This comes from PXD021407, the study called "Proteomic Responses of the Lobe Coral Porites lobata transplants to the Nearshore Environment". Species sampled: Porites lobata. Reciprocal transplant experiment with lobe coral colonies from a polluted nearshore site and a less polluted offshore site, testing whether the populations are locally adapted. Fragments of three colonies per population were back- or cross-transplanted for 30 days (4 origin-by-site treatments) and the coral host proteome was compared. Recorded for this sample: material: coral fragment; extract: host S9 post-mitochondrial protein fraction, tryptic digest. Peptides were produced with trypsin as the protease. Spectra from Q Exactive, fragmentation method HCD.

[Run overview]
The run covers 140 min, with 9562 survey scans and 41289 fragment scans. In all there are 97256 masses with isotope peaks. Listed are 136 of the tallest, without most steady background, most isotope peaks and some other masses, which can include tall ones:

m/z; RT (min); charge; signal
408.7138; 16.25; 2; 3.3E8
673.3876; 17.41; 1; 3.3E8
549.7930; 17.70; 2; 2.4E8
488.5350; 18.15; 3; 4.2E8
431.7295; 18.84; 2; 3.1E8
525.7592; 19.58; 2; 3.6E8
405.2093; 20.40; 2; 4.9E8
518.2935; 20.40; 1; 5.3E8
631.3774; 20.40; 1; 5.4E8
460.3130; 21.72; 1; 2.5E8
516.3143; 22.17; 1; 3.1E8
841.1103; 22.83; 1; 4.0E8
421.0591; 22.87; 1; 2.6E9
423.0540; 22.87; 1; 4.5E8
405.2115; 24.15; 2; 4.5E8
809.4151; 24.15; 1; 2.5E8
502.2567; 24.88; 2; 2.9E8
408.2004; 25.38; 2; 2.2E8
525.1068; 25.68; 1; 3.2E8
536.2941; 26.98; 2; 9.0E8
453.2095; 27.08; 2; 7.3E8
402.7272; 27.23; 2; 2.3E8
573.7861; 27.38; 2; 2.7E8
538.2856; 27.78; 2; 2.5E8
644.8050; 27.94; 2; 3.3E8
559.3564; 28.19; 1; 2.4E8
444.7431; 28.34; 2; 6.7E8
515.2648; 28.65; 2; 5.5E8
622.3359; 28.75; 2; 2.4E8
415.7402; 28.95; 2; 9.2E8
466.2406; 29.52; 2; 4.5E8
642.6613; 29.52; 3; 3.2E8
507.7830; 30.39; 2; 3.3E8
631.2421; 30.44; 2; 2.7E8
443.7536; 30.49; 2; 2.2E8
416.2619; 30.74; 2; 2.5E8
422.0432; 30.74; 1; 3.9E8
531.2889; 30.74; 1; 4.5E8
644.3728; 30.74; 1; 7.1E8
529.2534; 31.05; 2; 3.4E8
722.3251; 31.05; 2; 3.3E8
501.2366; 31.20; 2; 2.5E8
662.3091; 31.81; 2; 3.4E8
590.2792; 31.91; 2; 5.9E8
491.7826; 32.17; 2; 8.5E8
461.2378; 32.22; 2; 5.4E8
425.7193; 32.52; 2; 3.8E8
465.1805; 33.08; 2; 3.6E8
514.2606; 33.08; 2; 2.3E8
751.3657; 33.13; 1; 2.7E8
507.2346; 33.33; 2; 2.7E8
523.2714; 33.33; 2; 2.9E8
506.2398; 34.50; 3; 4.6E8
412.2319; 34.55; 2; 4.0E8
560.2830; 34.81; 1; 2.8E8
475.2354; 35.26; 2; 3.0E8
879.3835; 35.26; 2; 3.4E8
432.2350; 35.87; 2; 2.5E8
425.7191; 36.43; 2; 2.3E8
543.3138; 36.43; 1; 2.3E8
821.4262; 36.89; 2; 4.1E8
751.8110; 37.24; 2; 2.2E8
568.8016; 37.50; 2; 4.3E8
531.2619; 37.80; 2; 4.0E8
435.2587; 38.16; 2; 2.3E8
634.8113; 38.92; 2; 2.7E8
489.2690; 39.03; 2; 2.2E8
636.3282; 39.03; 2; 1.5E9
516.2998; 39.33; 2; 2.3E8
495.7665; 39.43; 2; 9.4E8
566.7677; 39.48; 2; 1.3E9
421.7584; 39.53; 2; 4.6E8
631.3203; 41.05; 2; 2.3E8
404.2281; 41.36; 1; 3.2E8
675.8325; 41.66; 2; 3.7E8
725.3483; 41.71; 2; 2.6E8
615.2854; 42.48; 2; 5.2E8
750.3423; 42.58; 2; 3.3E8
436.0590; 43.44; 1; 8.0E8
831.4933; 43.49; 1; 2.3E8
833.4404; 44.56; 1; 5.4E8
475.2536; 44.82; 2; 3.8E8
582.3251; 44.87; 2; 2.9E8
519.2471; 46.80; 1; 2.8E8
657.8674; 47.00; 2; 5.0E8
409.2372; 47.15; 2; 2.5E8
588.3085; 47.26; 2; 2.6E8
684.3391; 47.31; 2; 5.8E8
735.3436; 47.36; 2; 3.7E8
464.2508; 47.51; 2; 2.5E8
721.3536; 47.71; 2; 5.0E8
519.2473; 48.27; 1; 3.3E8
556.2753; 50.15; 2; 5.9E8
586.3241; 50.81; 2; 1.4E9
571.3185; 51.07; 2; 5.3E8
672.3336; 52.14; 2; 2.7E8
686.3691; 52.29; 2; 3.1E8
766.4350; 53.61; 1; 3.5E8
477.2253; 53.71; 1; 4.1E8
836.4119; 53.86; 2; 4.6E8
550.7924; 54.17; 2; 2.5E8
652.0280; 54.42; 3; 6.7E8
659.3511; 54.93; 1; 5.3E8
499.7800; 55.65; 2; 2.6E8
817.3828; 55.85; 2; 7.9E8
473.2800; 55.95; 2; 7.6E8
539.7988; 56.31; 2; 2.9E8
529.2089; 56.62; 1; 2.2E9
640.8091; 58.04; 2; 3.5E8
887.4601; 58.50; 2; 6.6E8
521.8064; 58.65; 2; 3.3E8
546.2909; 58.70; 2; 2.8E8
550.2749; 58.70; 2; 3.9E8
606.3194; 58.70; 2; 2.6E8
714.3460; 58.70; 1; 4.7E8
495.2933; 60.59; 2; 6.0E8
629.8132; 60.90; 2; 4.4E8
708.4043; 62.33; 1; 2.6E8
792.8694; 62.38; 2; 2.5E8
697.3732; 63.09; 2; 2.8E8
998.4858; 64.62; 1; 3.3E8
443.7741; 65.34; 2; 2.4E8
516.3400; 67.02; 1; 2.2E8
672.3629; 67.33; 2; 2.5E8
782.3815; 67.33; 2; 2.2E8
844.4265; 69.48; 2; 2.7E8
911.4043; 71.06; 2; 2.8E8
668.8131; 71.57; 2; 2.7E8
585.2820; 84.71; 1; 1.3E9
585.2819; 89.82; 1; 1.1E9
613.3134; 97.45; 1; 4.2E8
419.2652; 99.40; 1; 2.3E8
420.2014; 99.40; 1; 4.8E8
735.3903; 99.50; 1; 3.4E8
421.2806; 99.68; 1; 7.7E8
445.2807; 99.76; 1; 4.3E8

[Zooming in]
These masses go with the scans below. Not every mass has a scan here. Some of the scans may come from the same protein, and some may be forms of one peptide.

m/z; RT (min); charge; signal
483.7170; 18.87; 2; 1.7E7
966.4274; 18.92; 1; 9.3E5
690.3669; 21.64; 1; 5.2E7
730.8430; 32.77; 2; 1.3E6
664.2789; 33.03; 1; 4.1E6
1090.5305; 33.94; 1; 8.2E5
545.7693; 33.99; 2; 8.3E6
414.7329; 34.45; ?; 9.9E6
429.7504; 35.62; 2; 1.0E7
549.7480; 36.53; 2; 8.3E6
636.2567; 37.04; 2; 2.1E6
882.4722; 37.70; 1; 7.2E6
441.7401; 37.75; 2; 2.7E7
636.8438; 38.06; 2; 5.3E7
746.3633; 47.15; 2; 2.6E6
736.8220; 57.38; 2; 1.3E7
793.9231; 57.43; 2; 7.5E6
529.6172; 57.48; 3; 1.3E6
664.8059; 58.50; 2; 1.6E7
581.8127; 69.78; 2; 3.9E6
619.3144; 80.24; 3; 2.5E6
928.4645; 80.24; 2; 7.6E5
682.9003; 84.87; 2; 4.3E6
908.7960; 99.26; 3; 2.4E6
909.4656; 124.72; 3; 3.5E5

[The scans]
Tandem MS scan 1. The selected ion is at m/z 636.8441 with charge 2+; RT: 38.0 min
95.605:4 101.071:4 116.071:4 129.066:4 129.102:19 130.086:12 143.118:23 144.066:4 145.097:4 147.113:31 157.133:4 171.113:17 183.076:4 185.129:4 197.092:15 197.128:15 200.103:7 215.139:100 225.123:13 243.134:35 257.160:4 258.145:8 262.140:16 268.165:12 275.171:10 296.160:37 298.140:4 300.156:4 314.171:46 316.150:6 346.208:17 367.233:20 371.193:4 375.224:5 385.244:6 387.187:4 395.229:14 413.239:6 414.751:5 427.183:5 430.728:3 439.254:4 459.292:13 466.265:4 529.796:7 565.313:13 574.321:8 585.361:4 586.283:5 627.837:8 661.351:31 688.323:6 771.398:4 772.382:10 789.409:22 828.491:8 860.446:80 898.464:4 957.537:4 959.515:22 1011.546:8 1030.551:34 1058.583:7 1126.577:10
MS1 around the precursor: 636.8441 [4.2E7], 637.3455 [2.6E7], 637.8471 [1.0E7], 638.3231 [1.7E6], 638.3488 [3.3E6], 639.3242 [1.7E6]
Peak identities: 147.11 y1 | 262.14 y2 | 375.22 y3 | 585.36 y5 | 828.49 y7 | 414.75 y7++ | 957.54 y8 | 1058.58 y9 | 529.80 y9++ | 565.31 y10++ | 144.07 b1 | 316.15 b3 | 688.32 b6 | 898.46 b8 | 1011.55 b9 | 1126.58 b10 | 129.10 y1-H2O | 130.09 y1-NH3 | 197.09 b2-H2O | 298.14 b3-H2O | 427.18 b4-H2O | 116.07 a1 | 627.84 p-H2O++ | 439.25 internal PLLD
Sequence: (ac)-TATESRPLLDK (0.99)

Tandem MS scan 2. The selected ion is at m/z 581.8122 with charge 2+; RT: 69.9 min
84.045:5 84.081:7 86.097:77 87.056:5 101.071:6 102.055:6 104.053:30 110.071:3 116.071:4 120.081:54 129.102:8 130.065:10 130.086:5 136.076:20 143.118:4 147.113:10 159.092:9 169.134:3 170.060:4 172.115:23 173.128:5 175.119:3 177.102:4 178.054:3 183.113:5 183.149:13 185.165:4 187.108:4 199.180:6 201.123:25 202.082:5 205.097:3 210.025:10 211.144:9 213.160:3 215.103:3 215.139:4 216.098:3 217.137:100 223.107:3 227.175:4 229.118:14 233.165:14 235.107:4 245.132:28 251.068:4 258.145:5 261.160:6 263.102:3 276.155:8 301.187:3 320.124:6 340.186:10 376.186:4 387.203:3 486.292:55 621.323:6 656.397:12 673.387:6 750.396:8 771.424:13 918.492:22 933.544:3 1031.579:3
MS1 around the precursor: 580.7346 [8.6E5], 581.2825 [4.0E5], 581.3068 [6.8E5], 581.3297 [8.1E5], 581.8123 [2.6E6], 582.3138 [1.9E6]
Peak identities: 147.11 y1 | 276.16 y2 | 486.29 y4 | 656.40 y6 | 771.42 y7 | 918.49 y8 | 1031.58 y9 | 245.13 b2 | 129.10 y1-H2O | 130.09 y1-NH3 | 258.15 y2-H2O | 217.14 a2 | 183.15 internal IP-CO | 211.14 internal IP | 233.17 internal LF-CO | 235.11 internal FD-CO | 261.16 internal LF | 263.10 internal FD | 320.12 internal FDG | 340.19 internal PLE | 376.19 internal LFD | 84.05 imm E-H2O | 84.08 imm K-NH3 | 86.10 imm L/I | 102.06 imm E | 104.05 imm M | 120.08 imm F
Sequence: MLFDGIPLEK (0.99)

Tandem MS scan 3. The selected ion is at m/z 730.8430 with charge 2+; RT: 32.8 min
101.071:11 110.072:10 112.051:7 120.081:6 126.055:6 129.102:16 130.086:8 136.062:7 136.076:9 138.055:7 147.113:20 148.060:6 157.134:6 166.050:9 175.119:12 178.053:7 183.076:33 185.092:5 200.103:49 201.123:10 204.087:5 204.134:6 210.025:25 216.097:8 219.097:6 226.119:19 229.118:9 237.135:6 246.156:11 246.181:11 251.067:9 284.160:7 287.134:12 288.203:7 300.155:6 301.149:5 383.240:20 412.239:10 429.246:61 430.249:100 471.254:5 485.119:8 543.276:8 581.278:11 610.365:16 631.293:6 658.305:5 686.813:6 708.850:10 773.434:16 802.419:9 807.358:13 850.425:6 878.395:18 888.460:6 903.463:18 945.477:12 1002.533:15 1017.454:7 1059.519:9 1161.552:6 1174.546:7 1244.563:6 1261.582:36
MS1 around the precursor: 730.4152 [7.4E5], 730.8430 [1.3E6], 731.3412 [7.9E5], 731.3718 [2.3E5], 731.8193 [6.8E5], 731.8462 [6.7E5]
Peak identities: 147.11 y1 | 246.18 y2 | 383.24 y3 | 610.37 y6 | 773.43 y7 | 888.46 y8 | 945.48 y9 | 1059.52 y10 | 1174.55 y11 | 1261.58 y12 | 631.29 y12++ | 200.10 b2 | 287.13 b3 | 129.10 y1-H2O | 130.09 y1-NH3 | 1244.56 y12-NH3 | 686.81 y13-NH3++ | 183.08 b2-NH3 | 101.07 imm Q | 110.07 imm H | 136.08 imm Y
Sequence: AQSDNGDYGGIHVK (0.99)

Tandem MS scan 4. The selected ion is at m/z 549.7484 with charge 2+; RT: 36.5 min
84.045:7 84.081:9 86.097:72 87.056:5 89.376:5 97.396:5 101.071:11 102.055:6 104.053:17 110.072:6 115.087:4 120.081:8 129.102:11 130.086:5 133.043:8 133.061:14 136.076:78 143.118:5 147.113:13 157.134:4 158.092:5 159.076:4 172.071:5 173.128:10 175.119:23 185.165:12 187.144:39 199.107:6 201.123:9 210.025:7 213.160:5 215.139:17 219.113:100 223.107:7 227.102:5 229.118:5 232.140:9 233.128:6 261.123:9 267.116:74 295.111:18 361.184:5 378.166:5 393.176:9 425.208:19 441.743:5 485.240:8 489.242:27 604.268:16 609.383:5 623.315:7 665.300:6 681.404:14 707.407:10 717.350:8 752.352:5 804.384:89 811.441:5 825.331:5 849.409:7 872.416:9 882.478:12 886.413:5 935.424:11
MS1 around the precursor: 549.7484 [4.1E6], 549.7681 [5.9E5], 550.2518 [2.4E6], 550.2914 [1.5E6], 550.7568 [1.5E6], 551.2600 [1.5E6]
Peak identities: 175.12 y1 | 361.18 y3 | 489.24 y4 | 604.27 y5 | 717.35 y6 | 804.38 y7 | 935.42 y8 | 295.11 b2 | 158.09 y1-NH3 | 267.12 a2 | 173.13 internal SL-CO | 201.12 internal SL | 229.12 internal LD | 84.05 imm E-H2O | 86.10 imm L/I | 101.07 imm Q | 102.06 imm E | 104.05 imm M | 136.08 imm Y
Sequence: YMSLDQGER (0.99)

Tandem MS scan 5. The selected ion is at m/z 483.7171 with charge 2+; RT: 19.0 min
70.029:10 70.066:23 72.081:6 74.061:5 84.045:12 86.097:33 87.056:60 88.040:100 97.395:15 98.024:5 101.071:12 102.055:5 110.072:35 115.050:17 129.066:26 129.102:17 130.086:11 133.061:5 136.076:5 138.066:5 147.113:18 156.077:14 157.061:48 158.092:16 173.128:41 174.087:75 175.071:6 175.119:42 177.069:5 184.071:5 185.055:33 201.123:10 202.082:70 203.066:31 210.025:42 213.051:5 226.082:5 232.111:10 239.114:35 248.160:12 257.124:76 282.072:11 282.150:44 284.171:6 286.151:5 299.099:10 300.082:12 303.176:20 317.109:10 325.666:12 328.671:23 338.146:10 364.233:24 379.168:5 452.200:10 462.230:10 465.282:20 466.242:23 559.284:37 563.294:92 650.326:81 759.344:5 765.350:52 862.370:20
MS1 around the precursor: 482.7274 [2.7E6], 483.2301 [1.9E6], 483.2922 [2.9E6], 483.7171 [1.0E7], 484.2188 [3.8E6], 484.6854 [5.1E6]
Peak identities: 175.12 y1 | 303.18 y2 | 466.24 y3 | 563.29 y4 | 282.15 y4++ | 650.33 y5 | 325.67 y5++ | 765.35 y6 | 202.08 b2 | 317.11 b3 | 158.09 y1-NH3 | 286.15 y2-NH3 | 184.07 b2-H2O | 185.06 b2-NH3 | 299.10 b3-H2O | 300.08 b3-NH3 | 87.06 a1 | 174.09 a2 | 175.07 internal SD-CO | 203.07 internal SD | 70.07 imm P | 84.05 imm Q-NH3 | 88.04 imm D | 101.07 imm Q | 136.08 imm Y
Sequence: NSDSPYQR (0.99)

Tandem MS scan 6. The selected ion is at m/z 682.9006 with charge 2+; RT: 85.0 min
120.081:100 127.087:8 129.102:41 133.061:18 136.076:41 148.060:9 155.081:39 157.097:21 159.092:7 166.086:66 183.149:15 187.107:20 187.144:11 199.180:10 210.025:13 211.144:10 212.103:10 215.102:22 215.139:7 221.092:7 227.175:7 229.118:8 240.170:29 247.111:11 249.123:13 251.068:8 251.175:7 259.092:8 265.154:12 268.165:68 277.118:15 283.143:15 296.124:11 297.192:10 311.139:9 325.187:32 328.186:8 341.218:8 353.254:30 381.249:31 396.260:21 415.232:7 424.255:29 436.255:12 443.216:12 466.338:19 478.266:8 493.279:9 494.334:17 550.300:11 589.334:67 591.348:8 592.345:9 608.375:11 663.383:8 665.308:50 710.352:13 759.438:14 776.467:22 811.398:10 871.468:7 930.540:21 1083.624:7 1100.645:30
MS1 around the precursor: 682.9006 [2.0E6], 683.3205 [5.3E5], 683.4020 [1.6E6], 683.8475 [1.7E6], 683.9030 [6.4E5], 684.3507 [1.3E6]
Peak identities: 166.09 y1 | 265.15 y2 | 589.33 y6 | 871.47 y9 | 155.08 b2 | 268.17 b3 | 381.25 b4 | 494.33 b5 | 608.38 b6 | 776.47 b8 | 930.54 b10 | 1100.65 b12 | 591.35 b6-NH3 | 759.44 b8-NH3 | 1083.62 b12-NH3 | 127.09 a2 | 240.17 a3 | 353.25 a4 | 466.34 a5 | 129.10 internal GV-CO | 157.10 internal GV | 183.15 internal PI-CO | 199.18 internal II-CO | 211.14 internal PI | 212.10 internal NP | 227.18 internal II | 325.19 internal INP | 341.22 internal IIN | 424.26 internal PGIGV | 436.26 internal PAPGI | 493.28 internal PAPGIG | 120.08 imm F
Sequence: GPIIINPAPGIGVF (0.99)

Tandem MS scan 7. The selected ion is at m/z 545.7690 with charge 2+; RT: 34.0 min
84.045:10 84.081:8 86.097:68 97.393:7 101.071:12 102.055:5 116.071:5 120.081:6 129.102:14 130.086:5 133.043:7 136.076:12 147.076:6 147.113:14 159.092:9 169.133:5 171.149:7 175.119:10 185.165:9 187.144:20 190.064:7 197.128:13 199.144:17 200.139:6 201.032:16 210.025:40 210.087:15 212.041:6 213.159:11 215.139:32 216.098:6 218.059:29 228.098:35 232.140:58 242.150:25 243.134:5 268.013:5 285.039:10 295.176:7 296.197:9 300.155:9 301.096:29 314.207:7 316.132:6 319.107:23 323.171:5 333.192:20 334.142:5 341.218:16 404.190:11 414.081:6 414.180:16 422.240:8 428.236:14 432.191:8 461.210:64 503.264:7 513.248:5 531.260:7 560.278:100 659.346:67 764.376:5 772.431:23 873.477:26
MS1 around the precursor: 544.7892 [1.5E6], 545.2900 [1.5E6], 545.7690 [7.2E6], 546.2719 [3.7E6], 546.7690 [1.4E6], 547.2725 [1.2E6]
Peak identities: 175.12 y1 | 232.14 y2 | 404.19 y4 | 461.21 y5 | 560.28 y6 | 659.35 y7 | 772.43 y8 | 873.48 y9 | 218.06 b2 | 319.11 b3 | 432.19 b4 | 531.26 b5 | 428.24 y9-H2O++ | 301.10 b3-H2O | 414.18 b4-H2O | 513.25 b5-H2O | 190.06 a2 | 503.26 a5 | 171.15 internal VV-CO | 185.17 internal LV-CO | 187.14 internal TL-CO | 197.13 internal TL-H2O | 199.14 internal VV | 213.16 internal LV | 215.14 internal TL | 296.20 internal TLV-H2O | 314.21 internal TLV | 86.10 imm L/I | 133.04 imm C(cam)
Sequence: GC(cam)TLVVGGDGR (0.99)

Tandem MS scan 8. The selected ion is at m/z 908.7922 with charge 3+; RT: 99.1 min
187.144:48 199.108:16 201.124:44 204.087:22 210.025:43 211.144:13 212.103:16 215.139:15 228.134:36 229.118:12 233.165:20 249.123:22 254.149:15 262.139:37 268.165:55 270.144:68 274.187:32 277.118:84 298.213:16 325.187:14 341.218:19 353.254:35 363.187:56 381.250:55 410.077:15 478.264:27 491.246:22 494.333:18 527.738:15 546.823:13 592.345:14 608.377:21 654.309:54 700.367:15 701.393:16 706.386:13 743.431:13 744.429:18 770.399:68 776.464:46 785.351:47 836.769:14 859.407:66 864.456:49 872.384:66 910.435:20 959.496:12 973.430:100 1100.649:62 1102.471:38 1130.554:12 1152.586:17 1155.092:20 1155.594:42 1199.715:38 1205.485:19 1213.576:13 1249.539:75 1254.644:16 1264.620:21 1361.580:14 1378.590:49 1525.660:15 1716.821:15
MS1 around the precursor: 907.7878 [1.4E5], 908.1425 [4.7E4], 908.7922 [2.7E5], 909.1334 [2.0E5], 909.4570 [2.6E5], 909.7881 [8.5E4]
Against scan 6, the neutral mass is about 1359.57 Da heavier. The peaks in common include that scan's b3, b4, b5, b6, b8 and b12. Shifted by that mass: scan 6's y1 to 1525.66 (y12 here).
Peak identities: 262.14 y2 | 363.19 y3 | 491.25 y4 | 654.31 y5 | 785.35 y6 | 872.38 y7 | 973.43 y8 | 1102.47 y9 | 1249.54 y10 | 1378.59 y11 | 1525.66 y12 | 268.17 b3 | 381.25 b4 | 494.33 b5 | 608.38 b6 | 776.46 b8 | 1100.65 b12 | 1199.72 b13 | 353.25 a4 | 211.14 internal PI | 212.10 internal NP | 228.13 internal IN | 249.12 internal FE-CO | 277.12 internal FE | 325.19 internal INP | 341.22 internal IIN
Sequence: GPIIINPAPGIGVFEFETSMYQTDK (0.99)

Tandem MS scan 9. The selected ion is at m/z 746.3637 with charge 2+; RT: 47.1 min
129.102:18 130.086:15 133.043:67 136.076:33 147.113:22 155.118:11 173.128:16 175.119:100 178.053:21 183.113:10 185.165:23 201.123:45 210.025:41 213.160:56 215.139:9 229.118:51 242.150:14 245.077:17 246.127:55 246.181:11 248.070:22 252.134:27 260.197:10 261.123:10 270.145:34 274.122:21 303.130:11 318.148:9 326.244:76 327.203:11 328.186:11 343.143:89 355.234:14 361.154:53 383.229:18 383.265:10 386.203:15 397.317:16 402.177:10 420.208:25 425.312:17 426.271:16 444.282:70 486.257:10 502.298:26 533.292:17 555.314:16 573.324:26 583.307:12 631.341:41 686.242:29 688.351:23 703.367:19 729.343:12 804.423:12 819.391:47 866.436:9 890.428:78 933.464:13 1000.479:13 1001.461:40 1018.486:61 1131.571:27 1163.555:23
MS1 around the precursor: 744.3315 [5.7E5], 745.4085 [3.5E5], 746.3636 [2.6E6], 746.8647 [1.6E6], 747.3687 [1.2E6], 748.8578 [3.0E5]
Peak identities: 147.11 y1 | 246.18 y2 | 444.28 y4 | 573.32 y5 | 688.35 y6 | 819.39 y7 | 890.43 y8 | 1018.49 y9 | 1131.57 y10 | 201.12 b2 | 361.15 b3 | 129.10 y1-H2O | 130.09 y1-NH3 | 426.27 y4-H2O | 555.31 y5-H2O | 1000.48 y9-H2O | 1001.46 y9-NH3 | 183.11 b2-H2O | 343.14 b3-H2O | 173.13 a2 | 402.18 internal C(cam)IQ | 133.04 imm C(cam)
Sequence: LSC(cam)IQAMDEPTVK (0.99)

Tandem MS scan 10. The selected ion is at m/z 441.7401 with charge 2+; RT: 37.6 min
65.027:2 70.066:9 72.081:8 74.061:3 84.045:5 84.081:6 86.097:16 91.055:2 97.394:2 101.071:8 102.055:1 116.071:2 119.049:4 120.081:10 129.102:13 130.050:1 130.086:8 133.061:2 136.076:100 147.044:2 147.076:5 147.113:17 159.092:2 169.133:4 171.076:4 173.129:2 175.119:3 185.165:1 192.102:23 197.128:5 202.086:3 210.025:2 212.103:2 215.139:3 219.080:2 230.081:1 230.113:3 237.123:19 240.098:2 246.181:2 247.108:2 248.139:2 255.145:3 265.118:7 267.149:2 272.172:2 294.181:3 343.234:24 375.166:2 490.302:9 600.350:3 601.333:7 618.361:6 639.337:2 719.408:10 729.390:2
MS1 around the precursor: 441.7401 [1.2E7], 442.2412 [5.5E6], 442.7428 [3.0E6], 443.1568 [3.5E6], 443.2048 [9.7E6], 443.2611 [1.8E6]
Peak identities: 147.11 y1 | 246.18 y2 | 343.23 y3 | 490.30 y4 | 618.36 y5 | 719.41 y6 | 265.12 b2 | 129.10 y1-H2O | 130.09 y1-NH3 | 601.33 y5-NH3 | 247.11 b2-H2O | 375.17 b3-H2O | 237.12 a2 | 169.13 internal PV-CO | 197.13 internal PV | 212.10 internal TQ-H2O | 230.11 internal TQ | 70.07 imm P | 72.08 imm V | 74.06 imm T | 84.05 imm Q-NH3 | 84.08 imm K-NH3 | 101.07 imm Q | 120.08 imm F | 136.08 imm Y
Sequence: YTQFPVK (0.99)

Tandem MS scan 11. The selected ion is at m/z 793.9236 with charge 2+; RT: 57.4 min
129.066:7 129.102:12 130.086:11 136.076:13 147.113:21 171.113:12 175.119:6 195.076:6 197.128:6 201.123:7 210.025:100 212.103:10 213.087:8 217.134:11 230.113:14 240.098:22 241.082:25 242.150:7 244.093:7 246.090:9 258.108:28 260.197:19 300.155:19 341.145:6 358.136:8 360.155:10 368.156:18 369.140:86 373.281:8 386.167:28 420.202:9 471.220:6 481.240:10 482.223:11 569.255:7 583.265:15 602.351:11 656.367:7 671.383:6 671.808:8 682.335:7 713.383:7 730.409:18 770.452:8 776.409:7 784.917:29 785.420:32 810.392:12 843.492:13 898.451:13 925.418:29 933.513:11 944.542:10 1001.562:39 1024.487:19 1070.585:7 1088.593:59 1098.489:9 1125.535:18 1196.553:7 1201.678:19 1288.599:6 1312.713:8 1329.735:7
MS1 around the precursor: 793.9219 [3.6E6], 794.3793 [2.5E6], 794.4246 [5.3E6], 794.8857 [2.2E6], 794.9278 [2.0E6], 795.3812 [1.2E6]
Peak identities: 147.11 y1 | 260.20 y2 | 373.28 y3 | 602.35 y5 | 730.41 y6 | 843.49 y7 | 944.54 y8 | 1001.56 y9 | 1088.59 y10 | 1201.68 y11 | 1329.74 y12 | 258.11 b2 | 386.17 b3 | 129.10 y1-H2O | 130.09 y1-NH3 | 713.38 y6-NH3 | 1070.59 y10-H2O | 1312.71 y12-NH3 | 656.37 y12-H2O++ | 240.10 b2-H2O | 241.08 b2-NH3 | 368.16 b3-H2O | 369.14 b3-NH3 | 481.24 b4-H2O | 482.22 b4-NH3 | 569.26 b5-NH3 | 1196.55 b11-H2O | 230.11 a2 | 784.92 p-H2O++ | 201.12 internal LS | 242.15 internal QL | 358.14 internal QND | 471.22 internal IQND | 785.42 p-H2O++ isotope
Sequence: QEQLSGTIQNDILK (0.99)
Apparently also in the isolation window: ALDNQLYVAAVSPAR, charge 2, m/z 794.43; its peaks: 175.12 y1 | 300.16 b3 | 671.38 y7 | 770.45 y8 | 933.51 y9

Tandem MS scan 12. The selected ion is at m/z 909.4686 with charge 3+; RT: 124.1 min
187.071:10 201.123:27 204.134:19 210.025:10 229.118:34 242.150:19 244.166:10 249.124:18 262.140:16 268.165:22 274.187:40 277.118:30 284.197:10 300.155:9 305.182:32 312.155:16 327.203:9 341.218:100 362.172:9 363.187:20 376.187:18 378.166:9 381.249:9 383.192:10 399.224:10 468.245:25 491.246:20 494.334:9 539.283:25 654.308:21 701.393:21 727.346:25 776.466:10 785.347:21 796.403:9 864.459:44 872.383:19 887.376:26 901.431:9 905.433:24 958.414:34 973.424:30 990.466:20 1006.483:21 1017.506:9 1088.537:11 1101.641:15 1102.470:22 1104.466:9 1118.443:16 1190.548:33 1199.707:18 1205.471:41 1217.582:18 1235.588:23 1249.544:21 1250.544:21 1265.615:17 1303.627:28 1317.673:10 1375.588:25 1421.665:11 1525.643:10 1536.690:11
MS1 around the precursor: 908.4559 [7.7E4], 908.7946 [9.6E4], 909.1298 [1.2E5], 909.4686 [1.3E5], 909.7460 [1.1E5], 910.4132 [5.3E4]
Peak identities: 262.14 y2 | 363.19 y3 | 491.25 y4 | 654.31 y5 | 785.35 y6 | 872.38 y7 | 973.42 y8 | 1102.47 y9 | 1249.54 y10 | 1525.64 y12 | 268.17 b3 | 381.25 b4 | 494.33 b5 | 776.47 b8 | 1199.71 b13 | 327.20 internal GIGV | 341.22 internal IIN | 376.19 internal VFE | 378.17 internal FET | 1250.54 y10 isotope
Sequence: GPIIINPAPGIGVFEFETSMYQTDK with an M+2 precursor (0.90)

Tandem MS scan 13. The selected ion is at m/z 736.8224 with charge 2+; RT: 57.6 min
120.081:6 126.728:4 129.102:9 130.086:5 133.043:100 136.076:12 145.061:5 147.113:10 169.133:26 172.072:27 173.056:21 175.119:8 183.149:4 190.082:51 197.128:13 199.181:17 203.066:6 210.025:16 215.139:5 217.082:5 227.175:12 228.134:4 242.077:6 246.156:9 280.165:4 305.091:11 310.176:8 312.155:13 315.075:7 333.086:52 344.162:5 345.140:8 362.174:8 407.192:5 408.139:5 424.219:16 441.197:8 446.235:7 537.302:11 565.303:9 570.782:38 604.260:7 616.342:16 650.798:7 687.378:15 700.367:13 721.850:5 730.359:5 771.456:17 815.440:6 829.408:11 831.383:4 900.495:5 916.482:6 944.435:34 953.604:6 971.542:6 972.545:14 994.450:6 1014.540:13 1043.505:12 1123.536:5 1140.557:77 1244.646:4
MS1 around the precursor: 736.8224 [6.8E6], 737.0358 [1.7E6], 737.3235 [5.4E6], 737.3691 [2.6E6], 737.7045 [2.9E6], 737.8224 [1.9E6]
Peak identities: 147.11 y1 | 310.18 y2 | 424.22 y3 | 537.30 y4 | 700.37 y5 | 829.41 y6 | 944.44 y7 | 1043.51 y8 | 1140.56 y9 | 570.78 y9++ | 650.80 y10++ | 173.06 b2 | 333.09 b3 | 129.10 y1-H2O | 130.09 y1-NH3 | 407.19 y3-NH3 | 1123.54 y9-NH3 | 315.08 b3-H2O | 145.06 a2 | 305.09 a3 | 169.13 internal PV-CO | 197.13 internal PV | 228.13 internal LN | 312.16 internal PVD | 408.14 internal DEY | 441.20 internal PVDE | 604.26 internal PVDEY | 133.04 imm C(cam) | 136.08 imm Y
Sequence: DGC(cam)PVDEYLNYK (0.99)

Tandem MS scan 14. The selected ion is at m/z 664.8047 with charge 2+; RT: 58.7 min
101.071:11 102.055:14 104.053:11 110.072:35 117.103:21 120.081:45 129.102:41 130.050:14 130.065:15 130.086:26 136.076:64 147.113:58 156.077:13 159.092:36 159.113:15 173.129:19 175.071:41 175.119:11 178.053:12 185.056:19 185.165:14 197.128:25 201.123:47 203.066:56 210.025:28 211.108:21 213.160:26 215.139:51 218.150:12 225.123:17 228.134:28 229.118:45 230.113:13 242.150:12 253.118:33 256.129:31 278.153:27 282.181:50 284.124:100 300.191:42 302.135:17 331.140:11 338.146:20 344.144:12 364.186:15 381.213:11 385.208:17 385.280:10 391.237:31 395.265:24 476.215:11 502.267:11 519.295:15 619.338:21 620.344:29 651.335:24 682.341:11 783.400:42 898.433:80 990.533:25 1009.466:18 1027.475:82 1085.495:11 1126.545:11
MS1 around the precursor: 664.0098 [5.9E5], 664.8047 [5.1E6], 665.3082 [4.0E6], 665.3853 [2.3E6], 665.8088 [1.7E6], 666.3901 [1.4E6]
Peak identities: 147.11 y1 | 278.15 y2 | 391.24 y3 | 519.30 y4 | 620.34 y5 | 783.40 y6 | 898.43 y7 | 1027.48 y8 | 1126.55 y9 | 203.07 b2 | 302.14 b3 | 129.10 y1-H2O | 130.09 y1-NH3 | 502.27 y4-NH3 | 1009.47 y8-H2O | 185.06 b2-H2O | 284.12 b3-H2O | 175.07 a2 | 201.12 internal VE-CO | 211.11 internal VE-H2O | 229.12 internal VE | 230.11 internal TQ | 242.15 internal QL | 344.14 internal VED | 101.07 imm Q | 102.06 imm E | 104.05 imm M | 136.08 imm Y
Sequence: DSVEDYTQLMK (0.99)

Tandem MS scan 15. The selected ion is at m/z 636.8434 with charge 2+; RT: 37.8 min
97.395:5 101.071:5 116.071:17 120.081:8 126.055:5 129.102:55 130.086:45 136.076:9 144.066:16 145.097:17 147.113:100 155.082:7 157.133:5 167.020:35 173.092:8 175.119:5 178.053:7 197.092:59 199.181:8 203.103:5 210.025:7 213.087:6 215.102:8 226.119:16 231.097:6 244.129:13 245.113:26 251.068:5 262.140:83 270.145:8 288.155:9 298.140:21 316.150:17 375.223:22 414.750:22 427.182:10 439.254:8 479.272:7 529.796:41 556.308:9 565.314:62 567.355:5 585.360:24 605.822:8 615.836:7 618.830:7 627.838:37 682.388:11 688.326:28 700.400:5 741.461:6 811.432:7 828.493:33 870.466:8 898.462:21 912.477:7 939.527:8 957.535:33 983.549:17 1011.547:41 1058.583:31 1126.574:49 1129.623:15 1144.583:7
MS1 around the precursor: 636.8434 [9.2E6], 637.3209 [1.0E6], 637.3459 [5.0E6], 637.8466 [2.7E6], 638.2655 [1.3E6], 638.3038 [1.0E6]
Same precursor as scan 1 and at about the same time. Recurring here: that scan's y3, y5, y7, y7++, y8, y9, y9++ and y10++.
Peak identities: 147.11 y1 | 262.14 y2 | 375.22 y3 | 585.36 y5 | 741.46 y6 | 828.49 y7 | 414.75 y7++ | 957.54 y8 | 479.27 y8++ | 1058.58 y9 | 529.80 y9++ | 1129.62 y10 | 565.31 y10++ | 144.07 b1 | 215.10 b2 | 316.15 b3 | 688.33 b6 | 898.46 b8 | 1011.55 b9 | 1126.57 b10 | 129.10 y1-H2O | 130.09 y1-NH3 | 244.13 y2-H2O | 245.11 y2-NH3 | 567.36 y5-H2O | 939.53 y8-H2O | 556.31 y10-H2O++ | 197.09 b2-H2O | 298.14 b3-H2O | 427.18 b4-H2O | 116.07 a1 | 288.16 a3 | 870.47 a8 | 983.55 a9 | 627.84 p-H2O++ | 145.10 internal AT-CO | 155.08 internal AT-H2O | 173.09 internal AT | 203.10 internal TE-CO | 213.09 internal TE-H2O | 231.10 internal TE | 439.25 internal PLLD
Sequence: (ac)-TATESRPLLDK (0.99)

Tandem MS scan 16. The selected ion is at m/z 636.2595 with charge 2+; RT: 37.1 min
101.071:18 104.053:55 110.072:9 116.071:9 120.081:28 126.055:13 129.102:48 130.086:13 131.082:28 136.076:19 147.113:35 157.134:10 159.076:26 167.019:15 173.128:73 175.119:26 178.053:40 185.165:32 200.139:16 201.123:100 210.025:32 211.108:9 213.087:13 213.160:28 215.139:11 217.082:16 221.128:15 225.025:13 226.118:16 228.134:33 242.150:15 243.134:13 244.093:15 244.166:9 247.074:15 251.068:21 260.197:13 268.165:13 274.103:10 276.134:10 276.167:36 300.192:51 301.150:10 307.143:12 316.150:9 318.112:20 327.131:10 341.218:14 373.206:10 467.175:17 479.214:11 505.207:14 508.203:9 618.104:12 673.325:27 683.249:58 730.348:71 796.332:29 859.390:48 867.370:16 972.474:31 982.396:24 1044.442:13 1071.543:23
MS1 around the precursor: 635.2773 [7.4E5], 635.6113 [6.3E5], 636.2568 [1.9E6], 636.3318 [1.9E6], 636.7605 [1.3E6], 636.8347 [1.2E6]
Peak identities: 147.11 y1 | 307.14 y2 | 467.18 y3 | 683.25 y5 | 796.33 y6 | 867.37 y7 | 982.40 y8 | 159.08 b2 | 129.10 y1-H2O | 130.09 y1-NH3 | 131.08 a2 | 318.11 internal AMD | 104.05 imm M
Sequence: SAMDAISEC(cam)C(cam)K (0.99)

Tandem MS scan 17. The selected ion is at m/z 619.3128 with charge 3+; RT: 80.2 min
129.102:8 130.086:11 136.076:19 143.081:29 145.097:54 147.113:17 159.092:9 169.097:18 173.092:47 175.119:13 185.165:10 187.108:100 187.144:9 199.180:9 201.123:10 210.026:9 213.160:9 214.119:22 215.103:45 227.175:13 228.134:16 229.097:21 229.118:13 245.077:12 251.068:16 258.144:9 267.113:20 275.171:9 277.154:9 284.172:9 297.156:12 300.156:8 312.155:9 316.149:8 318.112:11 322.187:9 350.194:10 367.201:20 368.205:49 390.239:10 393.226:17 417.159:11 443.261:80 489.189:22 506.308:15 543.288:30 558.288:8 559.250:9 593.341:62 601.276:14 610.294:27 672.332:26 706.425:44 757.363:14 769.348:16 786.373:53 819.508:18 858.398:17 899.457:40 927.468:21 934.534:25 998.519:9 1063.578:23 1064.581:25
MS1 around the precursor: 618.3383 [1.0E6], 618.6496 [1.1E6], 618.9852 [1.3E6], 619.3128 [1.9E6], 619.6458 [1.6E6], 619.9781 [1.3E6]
Peak identities: 147.11 y1 | 275.17 y2 | 443.26 y4 | 558.29 y5 | 786.37 y7 | 899.46 y8 | 998.52 y9 | 143.08 b2 | 214.12 b3 | 559.25 b6 | 672.33 b7 | 858.40 b9 | 129.10 y1-H2O | 130.09 y1-NH3 | 258.14 y2-NH3 | 769.35 b8-H2O | 297.16 internal PAQ | 300.16 internal LDA | 318.11 internal AMD
Sequence: AAAMDVLDAVLNNDPAQK (0.99)

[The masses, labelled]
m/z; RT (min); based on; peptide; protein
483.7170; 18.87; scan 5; NSDSPYQR; ZP domain-containing protein (A0ABN8R3V8)
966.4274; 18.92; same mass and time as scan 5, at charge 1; NSDSPYQR; ZP domain-containing protein (A0ABN8R3V8)
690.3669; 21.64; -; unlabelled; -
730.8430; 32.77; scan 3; AQSDNGDYGGIHVK; ZP domain-containing protein (A0ABN8R3V8)
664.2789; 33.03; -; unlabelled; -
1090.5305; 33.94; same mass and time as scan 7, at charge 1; GC(cam)TLVVGGDGR; phosphoglucomutase (alpha-D-glucose-1,6-bisphosphate-dependent) (A0ABN8P624)
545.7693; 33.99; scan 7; GC(cam)TLVVGGDGR; phosphoglucomutase (alpha-D-glucose-1,6-bisphosphate-dependent) (A0ABN8P624)
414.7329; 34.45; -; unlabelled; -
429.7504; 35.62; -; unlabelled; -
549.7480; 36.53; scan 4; YMSLDQGER; Glutamine synthetase (A0ABN8P1U8)
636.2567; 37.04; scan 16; SAMDAISEC(cam)C(cam)K; methylmalonyl-CoA mutase (A0ABN8P0G2)
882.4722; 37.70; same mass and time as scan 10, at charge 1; YTQFPVK; ZP domain-containing protein (A0ABN8R3V8)
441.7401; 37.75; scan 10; YTQFPVK; ZP domain-containing protein (A0ABN8R3V8)
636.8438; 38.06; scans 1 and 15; (ac)-TATESRPLLDK; Glutamine synthetase (A0ABN8P1U8)
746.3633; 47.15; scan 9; LSC(cam)IQAMDEPTVK; Glutamine synthetase (A0ABN8P1U8)
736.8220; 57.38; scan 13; DGC(cam)PVDEYLNYK; ZP domain-containing protein (A0ABN8R3V8)
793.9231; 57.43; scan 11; QEQLSGTIQNDILK; methylmalonyl-CoA mutase (A0ABN8P0G2)
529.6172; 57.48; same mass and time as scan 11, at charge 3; QEQLSGTIQNDILK; methylmalonyl-CoA mutase (A0ABN8P0G2)
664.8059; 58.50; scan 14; DSVEDYTQLMK; phosphoglucomutase (alpha-D-glucose-1,6-bisphosphate-dependent) (A0ABN8P624)
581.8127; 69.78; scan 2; MLFDGIPLEK; methylmalonyl-CoA mutase (A0ABN8P0G2)
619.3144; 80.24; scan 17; AAAMDVLDAVLNNDPAQK; methylmalonyl-CoA mutase (A0ABN8P0G2)
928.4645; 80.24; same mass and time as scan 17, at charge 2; AAAMDVLDAVLNNDPAQK; methylmalonyl-CoA mutase (A0ABN8P0G2)
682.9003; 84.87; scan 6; GPIIINPAPGIGVF; ZP domain-containing protein (A0ABN8R3V8)
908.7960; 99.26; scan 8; GPIIINPAPGIGVFEFETSMYQTDK; ZP domain-containing protein (A0ABN8R3V8)
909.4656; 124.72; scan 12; GPIIINPAPGIGVFEFETSMYQTDK with an M+2 precursor; ZP domain-containing protein (A0ABN8R3V8)

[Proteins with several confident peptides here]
- Scans 1, 4, 9 and 15: 3 peptides of Glutamine synthetase (PLOB_00034753, A0ABN8P1U8). These scans cover residues 2-21 and 111-123 of its 363 residues.
- Scans 2, 11, 16 and 17: 4 peptides of methylmalonyl-CoA mutase (PLOB_00033952, A0ABN8P0G2). These scans cover residues 167-176, 205-218, 527-537 and 725-742 of its 745 residues.
- Scans 3, 5, 6, 8, 10, 12 and 13: 6 peptides of ZP domain-containing protein (PLOB_00014560, A0ABN8R3V8). These scans cover residues 23-36, 143-167, 172-178 and 224-243 of its 352 residues.
- Scans 7 and 14: 2 peptides of phosphoglucomutase (alpha-D-glucose-1,6-bisphosphate-dependent) (PLOB_00037735, A0ABN8P624). These scans cover residues 54-64 and 188-198 of its 567 residues.